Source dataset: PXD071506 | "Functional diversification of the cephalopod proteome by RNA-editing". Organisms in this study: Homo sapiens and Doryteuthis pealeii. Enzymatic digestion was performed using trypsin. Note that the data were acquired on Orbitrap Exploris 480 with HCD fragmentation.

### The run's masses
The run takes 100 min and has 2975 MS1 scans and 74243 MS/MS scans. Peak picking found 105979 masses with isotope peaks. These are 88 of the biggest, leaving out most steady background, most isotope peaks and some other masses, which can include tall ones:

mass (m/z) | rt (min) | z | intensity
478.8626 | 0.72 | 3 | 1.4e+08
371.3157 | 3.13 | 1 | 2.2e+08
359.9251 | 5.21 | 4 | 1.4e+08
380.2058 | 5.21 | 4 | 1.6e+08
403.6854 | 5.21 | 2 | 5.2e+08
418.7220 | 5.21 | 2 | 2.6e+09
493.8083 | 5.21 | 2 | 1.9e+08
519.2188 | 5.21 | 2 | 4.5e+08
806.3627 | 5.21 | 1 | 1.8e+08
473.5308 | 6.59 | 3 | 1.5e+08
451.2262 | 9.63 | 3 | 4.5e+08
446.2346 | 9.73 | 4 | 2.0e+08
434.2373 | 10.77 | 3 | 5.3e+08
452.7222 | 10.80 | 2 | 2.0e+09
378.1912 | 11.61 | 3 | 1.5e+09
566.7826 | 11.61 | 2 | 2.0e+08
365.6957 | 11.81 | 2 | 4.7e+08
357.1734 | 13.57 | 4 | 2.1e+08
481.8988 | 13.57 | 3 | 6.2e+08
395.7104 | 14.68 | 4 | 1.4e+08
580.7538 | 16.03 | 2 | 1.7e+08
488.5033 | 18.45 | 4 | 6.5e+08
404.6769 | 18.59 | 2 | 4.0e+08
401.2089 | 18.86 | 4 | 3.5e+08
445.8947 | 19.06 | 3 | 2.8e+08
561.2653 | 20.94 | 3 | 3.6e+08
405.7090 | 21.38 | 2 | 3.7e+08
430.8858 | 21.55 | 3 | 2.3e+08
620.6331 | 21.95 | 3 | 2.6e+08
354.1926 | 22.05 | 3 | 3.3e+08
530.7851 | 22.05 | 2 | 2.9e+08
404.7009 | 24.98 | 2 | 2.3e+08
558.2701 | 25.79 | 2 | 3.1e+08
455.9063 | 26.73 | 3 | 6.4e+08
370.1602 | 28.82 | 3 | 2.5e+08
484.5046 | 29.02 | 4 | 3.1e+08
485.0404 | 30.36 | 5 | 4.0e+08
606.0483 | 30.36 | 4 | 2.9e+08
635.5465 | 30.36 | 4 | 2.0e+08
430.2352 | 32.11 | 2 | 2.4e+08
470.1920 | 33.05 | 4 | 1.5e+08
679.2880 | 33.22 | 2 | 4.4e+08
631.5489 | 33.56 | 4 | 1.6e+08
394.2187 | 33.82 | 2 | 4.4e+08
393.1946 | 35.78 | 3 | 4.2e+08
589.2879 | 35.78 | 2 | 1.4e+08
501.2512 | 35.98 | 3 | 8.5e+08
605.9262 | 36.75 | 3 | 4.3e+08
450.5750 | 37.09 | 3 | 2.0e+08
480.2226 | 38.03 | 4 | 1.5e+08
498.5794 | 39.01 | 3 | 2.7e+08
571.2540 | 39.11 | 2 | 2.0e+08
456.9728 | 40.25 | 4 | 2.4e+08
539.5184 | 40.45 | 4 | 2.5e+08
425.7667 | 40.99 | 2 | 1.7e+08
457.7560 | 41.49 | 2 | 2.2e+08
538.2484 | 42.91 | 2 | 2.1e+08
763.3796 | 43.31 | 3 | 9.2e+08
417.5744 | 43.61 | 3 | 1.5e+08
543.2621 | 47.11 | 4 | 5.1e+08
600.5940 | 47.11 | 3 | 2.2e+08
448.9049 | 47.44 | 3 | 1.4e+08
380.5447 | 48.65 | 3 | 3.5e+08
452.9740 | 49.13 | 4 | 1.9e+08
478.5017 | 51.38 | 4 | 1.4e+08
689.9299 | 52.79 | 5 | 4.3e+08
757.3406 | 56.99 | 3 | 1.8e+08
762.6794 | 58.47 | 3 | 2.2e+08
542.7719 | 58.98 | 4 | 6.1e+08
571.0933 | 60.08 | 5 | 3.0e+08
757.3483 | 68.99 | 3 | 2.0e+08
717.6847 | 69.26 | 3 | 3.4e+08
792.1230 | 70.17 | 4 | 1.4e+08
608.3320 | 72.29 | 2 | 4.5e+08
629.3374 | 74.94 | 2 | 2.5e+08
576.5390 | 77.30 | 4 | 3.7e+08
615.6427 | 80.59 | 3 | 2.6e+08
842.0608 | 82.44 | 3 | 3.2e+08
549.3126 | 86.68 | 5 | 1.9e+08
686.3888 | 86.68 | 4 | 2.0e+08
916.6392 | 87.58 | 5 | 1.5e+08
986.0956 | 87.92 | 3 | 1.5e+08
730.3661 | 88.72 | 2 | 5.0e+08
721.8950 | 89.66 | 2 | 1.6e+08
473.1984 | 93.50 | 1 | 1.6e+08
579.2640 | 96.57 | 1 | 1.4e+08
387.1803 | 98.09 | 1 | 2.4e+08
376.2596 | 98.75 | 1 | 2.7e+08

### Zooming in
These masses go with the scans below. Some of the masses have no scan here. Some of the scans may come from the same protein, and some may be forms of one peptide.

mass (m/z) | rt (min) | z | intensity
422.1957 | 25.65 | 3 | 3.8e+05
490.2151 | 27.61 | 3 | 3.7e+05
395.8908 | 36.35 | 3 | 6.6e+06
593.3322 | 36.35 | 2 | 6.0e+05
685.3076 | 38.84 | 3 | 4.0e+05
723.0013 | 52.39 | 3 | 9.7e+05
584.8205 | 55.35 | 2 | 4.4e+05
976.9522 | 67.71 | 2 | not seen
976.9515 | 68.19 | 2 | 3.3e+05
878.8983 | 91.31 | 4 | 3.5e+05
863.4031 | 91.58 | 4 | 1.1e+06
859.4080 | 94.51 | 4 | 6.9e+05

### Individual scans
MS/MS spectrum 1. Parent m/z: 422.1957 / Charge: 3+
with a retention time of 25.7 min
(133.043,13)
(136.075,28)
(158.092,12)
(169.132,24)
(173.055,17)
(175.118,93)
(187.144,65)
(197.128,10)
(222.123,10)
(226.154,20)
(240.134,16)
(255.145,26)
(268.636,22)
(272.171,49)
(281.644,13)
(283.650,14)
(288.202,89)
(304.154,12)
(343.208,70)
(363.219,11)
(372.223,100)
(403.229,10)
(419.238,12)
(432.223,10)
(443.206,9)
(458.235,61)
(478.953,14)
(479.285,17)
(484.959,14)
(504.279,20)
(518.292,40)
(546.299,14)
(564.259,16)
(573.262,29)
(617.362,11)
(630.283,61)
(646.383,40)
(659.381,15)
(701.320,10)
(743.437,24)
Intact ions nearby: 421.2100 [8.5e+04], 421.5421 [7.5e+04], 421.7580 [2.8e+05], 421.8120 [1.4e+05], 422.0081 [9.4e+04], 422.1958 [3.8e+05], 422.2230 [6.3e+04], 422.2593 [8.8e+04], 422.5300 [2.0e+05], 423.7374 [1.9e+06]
Best match: C[+57.0215]KAGFAGDDAPR 0.99
Ion assignments: a1 (133.04), y1-NH3 (158.09), y1 (175.12), y2-NH3 (255.15), y2 (272.17), y3 (343.21), y4 (458.24), b5 (564.26), y5 (573.26), y6 (630.28), y7 (701.32)

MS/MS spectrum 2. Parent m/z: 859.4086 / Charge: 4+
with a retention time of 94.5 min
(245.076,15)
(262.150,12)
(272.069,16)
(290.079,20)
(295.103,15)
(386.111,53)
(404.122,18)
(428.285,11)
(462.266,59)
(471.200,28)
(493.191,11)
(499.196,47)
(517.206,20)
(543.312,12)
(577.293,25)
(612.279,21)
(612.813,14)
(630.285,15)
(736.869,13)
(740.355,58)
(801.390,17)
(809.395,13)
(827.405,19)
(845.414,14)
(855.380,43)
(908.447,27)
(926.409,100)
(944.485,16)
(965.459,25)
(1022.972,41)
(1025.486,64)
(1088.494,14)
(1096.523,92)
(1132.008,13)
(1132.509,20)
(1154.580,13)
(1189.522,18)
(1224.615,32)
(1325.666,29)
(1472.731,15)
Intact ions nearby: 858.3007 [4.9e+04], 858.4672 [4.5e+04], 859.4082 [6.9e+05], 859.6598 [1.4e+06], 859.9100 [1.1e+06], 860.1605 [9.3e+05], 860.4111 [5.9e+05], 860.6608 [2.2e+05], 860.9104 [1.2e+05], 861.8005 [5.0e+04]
Best match: EC[+57.0215]NLLKSVLDSMDNVDEFTKAVADYDSISR 0.99
Ion assignments: int DE (245.08), y2 (262.15), b2-H2O (272.07), b2 (290.08), b3-H2O (386.11), b3 (404.12), int LKSV (428.29), y4 (462.27), int DEFT (493.19), b4-H2O (499.20), b4 (517.21), y5 (577.29), b5-H2O (612.28), y11++ (612.81), b5 (630.29), y13++ (736.87), y6 (740.36), y14++ (801.39), b7-H2O (827.41), b7 (845.41), y7 (855.38), y16++ (908.45), y8 (926.41), b8 (944.49), y17++ (965.46), y18++ (1022.97), y9 (1025.49), y19++ (1088.49), y10 (1096.52), y20++ (1132.01), y20++ M+1 (1132.51), b10-H2O (1154.58), y21++ (1189.52), y11 (1224.62), y12 (1325.67), y13 (1472.73)

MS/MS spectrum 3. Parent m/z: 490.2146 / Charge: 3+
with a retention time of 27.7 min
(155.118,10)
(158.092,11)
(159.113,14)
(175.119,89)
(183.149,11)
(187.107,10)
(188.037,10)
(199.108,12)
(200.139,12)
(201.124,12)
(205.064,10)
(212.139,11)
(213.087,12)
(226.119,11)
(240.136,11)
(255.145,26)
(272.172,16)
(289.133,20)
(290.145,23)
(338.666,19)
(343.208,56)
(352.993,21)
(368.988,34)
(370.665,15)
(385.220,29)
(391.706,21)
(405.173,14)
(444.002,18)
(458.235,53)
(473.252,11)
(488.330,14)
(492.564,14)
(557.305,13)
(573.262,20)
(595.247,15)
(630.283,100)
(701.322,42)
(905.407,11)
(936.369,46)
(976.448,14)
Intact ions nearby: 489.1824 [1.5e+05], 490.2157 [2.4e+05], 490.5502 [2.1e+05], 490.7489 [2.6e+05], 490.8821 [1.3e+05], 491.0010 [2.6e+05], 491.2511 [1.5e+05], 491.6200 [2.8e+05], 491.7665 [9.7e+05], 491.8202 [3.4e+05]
Compared with scan 1, this peptide measures about 204.06 Da heavier. The peaks in common include that scan's y1, y2, y3, y4, y5, y6 and y7.
Best match: GM[+15.9949]C[+57.0215]KAGFAGDDAPR 0.99
Ion assignments: y1-NH3 (158.09), y1 (175.12), int KA (200.14), b2 (205.06), y2-NH3 (255.15), y2 (272.17), int C[+57.0215]K (289.13), y3 (343.21), y4 (458.24), y5 (573.26), y6 (630.28), y7 (701.32), y9 (905.41), y10 (976.45)

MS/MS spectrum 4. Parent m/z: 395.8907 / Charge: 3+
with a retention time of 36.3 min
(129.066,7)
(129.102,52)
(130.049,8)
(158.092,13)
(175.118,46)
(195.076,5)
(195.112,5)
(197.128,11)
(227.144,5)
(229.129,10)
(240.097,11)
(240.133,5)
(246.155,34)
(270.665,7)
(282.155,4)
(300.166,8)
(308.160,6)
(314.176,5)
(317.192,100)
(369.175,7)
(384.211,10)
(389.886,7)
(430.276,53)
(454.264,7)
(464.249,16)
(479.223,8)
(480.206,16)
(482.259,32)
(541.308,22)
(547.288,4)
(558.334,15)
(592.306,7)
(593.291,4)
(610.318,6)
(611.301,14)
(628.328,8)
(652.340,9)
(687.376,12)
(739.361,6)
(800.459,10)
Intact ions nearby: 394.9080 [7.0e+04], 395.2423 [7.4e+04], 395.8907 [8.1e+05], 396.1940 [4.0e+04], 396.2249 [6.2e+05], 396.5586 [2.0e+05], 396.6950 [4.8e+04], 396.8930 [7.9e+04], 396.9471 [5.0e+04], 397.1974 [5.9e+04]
Best match: QEKLEQLAAR 0.99
Ion assignments: y1-NH3 (158.09), y1 (175.12), y2-NH3 (229.13), b2-H2O (240.10), y2 (246.16), y3-NH3 (300.17), y3 (317.19), b3-NH3 (369.18), p-H2O+++ (389.89), y4 (430.28), b4-NH3 (482.26), y5-NH3 (541.31), y5 (558.33), b5-H2O (610.32), b5-NH3 (611.30), b5 (628.33), y6 (687.38), b6-NH3 (739.36), y7 (800.46)

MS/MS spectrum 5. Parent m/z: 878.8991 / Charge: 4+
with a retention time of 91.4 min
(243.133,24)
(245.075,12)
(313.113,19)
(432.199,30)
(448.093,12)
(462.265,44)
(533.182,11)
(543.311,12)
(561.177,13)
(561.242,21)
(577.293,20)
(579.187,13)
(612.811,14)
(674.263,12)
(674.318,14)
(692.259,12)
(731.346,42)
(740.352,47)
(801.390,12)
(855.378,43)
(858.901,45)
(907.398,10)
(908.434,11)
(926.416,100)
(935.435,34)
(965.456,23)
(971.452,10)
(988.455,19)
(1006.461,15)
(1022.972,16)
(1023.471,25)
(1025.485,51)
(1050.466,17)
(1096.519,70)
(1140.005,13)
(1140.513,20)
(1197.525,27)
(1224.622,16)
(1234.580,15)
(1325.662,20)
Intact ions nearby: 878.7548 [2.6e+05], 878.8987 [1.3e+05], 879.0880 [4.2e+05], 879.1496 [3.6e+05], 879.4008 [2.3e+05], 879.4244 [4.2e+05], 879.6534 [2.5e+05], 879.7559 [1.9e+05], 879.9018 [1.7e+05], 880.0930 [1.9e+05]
Against scan 2, this peptide measures about 77.96 Da heavier. Recurring here: that scan's y10, y11, y11++, y12, y14++, y16++, y17++ and y18++.
Best match: EC[+119.0041]NLLKSVLDSM[+15.9949]DNVDEFTKAVADYDSISR 0.85
Ion assignments: int DE (245.08), b3-H2O (448.09), y4 (462.27), b4-H2O (561.18), y5 (577.29), b4 (579.19), y11++ (612.81), b5-H2O (674.26), y6 (740.35), y14++ (801.39), y7 (855.38), y15++ (858.90), b7 (907.40), y16++ (908.43), y8 (926.42), y17++ (965.46), b8-H2O (988.46), b8 (1006.46), y18++ (1022.97), y18++ M+1 (1023.47), y9 (1025.49), y10 (1096.52), y20++ (1140.01), y20++ M+1 (1140.51), y21++ (1197.53), y11 (1224.62), b10 (1234.58), y12 (1325.66)

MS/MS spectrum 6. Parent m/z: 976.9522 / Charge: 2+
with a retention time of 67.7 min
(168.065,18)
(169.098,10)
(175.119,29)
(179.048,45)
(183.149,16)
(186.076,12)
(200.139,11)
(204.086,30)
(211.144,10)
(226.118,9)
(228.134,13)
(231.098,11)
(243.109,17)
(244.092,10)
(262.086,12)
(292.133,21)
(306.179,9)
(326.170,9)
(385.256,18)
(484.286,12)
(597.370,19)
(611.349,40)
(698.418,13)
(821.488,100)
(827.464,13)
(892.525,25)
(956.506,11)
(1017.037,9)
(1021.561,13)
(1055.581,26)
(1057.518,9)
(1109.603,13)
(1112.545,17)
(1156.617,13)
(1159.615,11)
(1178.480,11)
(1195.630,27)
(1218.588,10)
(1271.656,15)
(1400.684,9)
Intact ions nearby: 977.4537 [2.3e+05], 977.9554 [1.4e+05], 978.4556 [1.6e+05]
Best match: IKNQITEEVTDEM[+15.9949]NLC[+57.0215] 0.99
Ion assignments: y1 (179.05), y2 (292.13), b4 (484.29), b5 (597.37), b6 (698.42), b7 (827.46), b8 (956.51), b9 (1055.58), b10 (1156.62), b11 (1271.66), b12 (1400.68)

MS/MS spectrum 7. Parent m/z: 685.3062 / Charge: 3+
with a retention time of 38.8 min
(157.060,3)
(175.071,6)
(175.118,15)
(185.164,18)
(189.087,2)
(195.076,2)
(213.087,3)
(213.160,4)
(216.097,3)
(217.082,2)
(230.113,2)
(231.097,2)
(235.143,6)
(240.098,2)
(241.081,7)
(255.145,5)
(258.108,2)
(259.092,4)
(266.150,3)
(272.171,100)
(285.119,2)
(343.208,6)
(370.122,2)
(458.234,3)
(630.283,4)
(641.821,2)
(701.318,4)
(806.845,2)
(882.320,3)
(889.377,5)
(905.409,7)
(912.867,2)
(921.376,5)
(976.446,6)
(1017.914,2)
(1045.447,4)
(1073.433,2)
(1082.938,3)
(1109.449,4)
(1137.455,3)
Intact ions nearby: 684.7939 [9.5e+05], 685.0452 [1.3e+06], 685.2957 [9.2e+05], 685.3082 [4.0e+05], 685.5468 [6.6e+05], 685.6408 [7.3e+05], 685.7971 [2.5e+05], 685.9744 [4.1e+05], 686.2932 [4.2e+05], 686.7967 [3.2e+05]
Relative to scan 3, this peptide measures about 585.27 Da heavier. The peaks in common include scan 3's y1, y2, y3, y4, y6, y7, y9 and y10.
Best match: VIDNGSGM[+15.9949]C[+57.0215]KAGFAGDDAPR 0.99
Ion assignments: y1 (175.12), a2 (185.16), b2 (213.16), y2-NH3 (255.15), y2 (272.17), y3 (343.21), y4 (458.23), y6 (630.28), y7 (701.32), y16++ (806.85), y18-CH4SO++ (889.38), y9 (905.41), y18-NH3++ (912.87), y18++ (921.38), y10 (976.45)

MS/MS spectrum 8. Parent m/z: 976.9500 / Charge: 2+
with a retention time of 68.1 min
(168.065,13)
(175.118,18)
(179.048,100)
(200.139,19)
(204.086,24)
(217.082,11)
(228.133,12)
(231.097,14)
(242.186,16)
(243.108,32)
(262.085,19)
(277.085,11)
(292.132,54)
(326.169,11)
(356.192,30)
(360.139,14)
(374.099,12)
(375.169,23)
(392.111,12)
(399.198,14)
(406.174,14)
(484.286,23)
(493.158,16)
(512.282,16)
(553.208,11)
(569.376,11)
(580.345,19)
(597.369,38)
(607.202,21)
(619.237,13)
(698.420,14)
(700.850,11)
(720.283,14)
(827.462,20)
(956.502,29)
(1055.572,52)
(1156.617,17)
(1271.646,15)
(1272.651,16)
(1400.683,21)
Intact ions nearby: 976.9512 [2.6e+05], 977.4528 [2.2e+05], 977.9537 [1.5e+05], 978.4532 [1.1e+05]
The same precursor as scan 6 and at about the same time. Shared peaks include that scan's b7, b8, b9, b10, b11, b12, y1 and y2.
Best match: IKNQITEEVTDEM[+15.9949]NLC[+57.0215] 0.99
Ion assignments: y1 (179.05), int NL-CO (200.14), int TD (217.08), int NL (228.13), int TE (231.10), b2 (242.19), int NQ (243.11), int M[+15.9949]N (262.09), int EM[+15.9949] (277.09), y2 (292.13), int NQI (356.19), int TEE (360.14), int DEM[+15.9949]-H2O (374.10), int M[+15.9949]NL (375.17), int DEM[+15.9949] (392.11), y3 (406.17), b4 (484.29), int TDEM[+15.9949] (493.16), y4 (553.21), a5 (569.38), b5-NH3 (580.35), b5 (597.37), b6 (698.42), b12++ (700.85), b7 (827.46), b8 (956.50), b9 (1055.57), b10 (1156.62), b11 (1271.65), b11 M+1 (1272.65), b12 (1400.68)

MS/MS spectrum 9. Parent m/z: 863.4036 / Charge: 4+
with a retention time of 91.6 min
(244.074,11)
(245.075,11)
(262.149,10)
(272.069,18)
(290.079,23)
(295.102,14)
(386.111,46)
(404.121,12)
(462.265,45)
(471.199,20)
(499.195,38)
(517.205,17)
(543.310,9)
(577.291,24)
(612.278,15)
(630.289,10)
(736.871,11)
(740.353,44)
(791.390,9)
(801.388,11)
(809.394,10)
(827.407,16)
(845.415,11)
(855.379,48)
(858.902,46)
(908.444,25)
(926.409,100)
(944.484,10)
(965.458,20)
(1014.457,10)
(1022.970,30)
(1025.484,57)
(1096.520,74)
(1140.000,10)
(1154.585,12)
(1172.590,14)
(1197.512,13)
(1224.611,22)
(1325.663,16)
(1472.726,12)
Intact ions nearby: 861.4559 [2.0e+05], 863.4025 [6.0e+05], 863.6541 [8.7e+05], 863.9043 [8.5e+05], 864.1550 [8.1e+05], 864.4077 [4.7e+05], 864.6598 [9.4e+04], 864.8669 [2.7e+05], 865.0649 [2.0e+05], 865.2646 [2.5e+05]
Against scan 2, this peptide measures about 15.98 Da heavier. Recurring here: scan 2's y11, y12, y13, y13++, y14++, y16++, y17++ and y18++. Shifted by that mass, divided by the ion's charge: scan 2's y20++ to 1140.00, y21++ to 1197.51.
Best match: EC[+57.0215]NLLKSVLDSM[+15.9949]DNVDEFTKAVADYDSISR 0.99
Ion assignments: int DE (245.08), y2 (262.15), b2-H2O (272.07), b2 (290.08), b3-H2O (386.11), b3 (404.12), y4 (462.27), b4-H2O (499.20), b4 (517.21), y5 (577.29), b5-H2O (612.28), b5 (630.29), y13++ (736.87), y6 (740.35), y14++ (801.39), b7-H2O (827.41), b7 (845.42), y7 (855.38), y15++ (858.90), y16++ (908.44), y8 (926.41), b8 (944.48), y17++ (965.46), y18-NH3++ (1014.46), y18++ (1022.97), y9 (1025.48), y10 (1096.52), y20++ (1140.00), b10-H2O (1154.59), b10 (1172.59), y21++ (1197.51), y11 (1224.61), y12 (1325.66), y13 (1472.73)

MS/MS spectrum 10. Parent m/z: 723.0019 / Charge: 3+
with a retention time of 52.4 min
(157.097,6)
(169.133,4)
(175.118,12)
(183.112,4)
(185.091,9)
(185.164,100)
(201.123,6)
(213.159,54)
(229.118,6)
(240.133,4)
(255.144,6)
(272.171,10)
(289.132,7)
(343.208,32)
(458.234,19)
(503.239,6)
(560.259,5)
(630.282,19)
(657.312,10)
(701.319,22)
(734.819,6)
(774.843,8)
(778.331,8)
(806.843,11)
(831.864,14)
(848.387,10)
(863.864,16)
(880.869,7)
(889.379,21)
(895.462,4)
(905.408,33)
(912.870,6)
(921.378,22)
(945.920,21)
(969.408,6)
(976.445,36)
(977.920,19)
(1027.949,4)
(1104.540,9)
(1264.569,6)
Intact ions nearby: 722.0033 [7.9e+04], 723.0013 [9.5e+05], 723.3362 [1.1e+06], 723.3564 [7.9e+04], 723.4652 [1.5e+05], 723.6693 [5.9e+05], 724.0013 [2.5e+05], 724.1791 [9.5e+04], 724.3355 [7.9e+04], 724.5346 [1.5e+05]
Compared with scan 7, this peptide measures about 113.09 Da heavier. Shared peaks include scan 7's y3, y4, y6, y7, y9, y10, y16++ and y18++.
Best match: LVIDNGSGM[+15.9949]C[+57.0215]KAGFAGDDAPR 0.99
Ion assignments: y1 (175.12), a2 (185.16), int ID-CO (201.12), b2 (213.16), int ID (229.12), y2-NH3 (255.14), y2 (272.17), int C[+57.0215]K (289.13), y3 (343.21), y4 (458.23), y6 (630.28), y7 (701.32), y14++ (734.82), y16-CH4SO++ (774.84), y15++ (778.33), y16++ (806.84), y17-CH4SO++ (831.86), y8 (848.39), y17++ (863.86), y18-CH4SO++ (889.38), y9 (905.41), y18-NH3++ (912.87), y18++ (921.38), y19-CH4SO++ (945.92), y19-NH3++ (969.41), y10 (976.45), y19++ (977.92), y11 (1104.54), y12 (1264.57)

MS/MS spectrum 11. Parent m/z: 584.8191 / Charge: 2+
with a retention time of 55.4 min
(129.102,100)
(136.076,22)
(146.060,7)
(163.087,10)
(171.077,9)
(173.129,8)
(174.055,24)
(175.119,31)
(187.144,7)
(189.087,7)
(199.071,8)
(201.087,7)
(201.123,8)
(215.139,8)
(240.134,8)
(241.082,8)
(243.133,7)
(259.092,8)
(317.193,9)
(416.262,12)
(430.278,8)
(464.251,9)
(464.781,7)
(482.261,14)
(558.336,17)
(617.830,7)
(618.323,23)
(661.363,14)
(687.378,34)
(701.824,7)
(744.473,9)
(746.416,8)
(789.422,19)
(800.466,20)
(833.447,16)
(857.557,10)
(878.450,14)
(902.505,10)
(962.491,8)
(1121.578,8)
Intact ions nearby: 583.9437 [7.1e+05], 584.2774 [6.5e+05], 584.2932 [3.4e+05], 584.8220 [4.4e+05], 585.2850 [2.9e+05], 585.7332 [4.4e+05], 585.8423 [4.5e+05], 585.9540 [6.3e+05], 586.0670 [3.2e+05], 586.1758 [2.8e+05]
Compared with scan 4, the neutral mass is about 17.03 Da lighter. Recurring here: scan 4's y1, y3, y4, y5, y6 and y7.
Best match: [-17.0265]-QEKLEQLAAR 0.99
Ion assignments: y1 (175.12), b2 (241.08), y3 (317.19), y4 (430.28), b4-H2O (464.25), y8++ (464.78), b4 (482.26), y5 (558.34), y6 (687.38), y7 (800.47)
Probably mixed in: ESLEEEAESKSDLQR, charge 3, m/z 583.94; its peaks: y3 (416.26), y5 (618.32), y6 (746.42), y7 (833.45), y8 (962.49)

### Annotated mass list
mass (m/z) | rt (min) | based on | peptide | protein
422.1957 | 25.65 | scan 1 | C[+57.0215]KAGFAGDDAPR | ACTG1 (or a close relative)
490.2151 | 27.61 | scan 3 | GM[+15.9949]C[+57.0215]KAGFAGDDAPR | ACTG1 (or a close relative)
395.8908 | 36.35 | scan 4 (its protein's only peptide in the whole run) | QEKLEQLAAR | SPTBN2 (rests on one peptide)
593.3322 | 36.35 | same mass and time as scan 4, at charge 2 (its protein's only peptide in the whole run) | QEKLEQLAAR | SPTBN2 (rests on one peptide)
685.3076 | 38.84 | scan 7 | VIDNGSGM[+15.9949]C[+57.0215]KAGFAGDDAPR | ACTG1 (or a close relative)
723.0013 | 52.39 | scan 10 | LVIDNGSGM[+15.9949]C[+57.0215]KAGFAGDDAPR | ACTG1 (or a close relative)
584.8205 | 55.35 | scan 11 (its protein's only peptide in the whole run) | [-17.0265]-QEKLEQLAAR | SPTBN2 (rests on one peptide)
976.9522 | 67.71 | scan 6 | IKNQITEEVTDEM[+15.9949]NLC[+57.0215] | SNAP-type protein (Q25391)
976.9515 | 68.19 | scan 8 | IKNQITEEVTDEM[+15.9949]NLC[+57.0215] | SNAP-type protein (Q25391)
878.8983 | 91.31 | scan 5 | EC[+119.0041]NLLKSVLDSM[+15.9949]DNVDEFTKAVADYDSISR | SNAP-type protein (Q25391)
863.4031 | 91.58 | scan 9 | EC[+57.0215]NLLKSVLDSM[+15.9949]DNVDEFTKAVADYDSISR | SNAP-type protein (Q25391)
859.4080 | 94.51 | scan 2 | EC[+57.0215]NLLKSVLDSMDNVDEFTKAVADYDSISR | SNAP-type protein (Q25391)

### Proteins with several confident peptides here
- Scans 1, 3, 7 and 10: 4 peptides of Actin, cytoplasmic 2 (ACTG1, P63261, Homo sapiens). These scans cover residues 8-28 of its 375 residues. Each could also come from a close relative.
- Scans 2, 5, 6, 8 and 9: 2 peptides of SNAP-type protein (Q25391, Doryteuthis pealeii). These scans cover residues 238-267 and 279-294 of its 294 residues.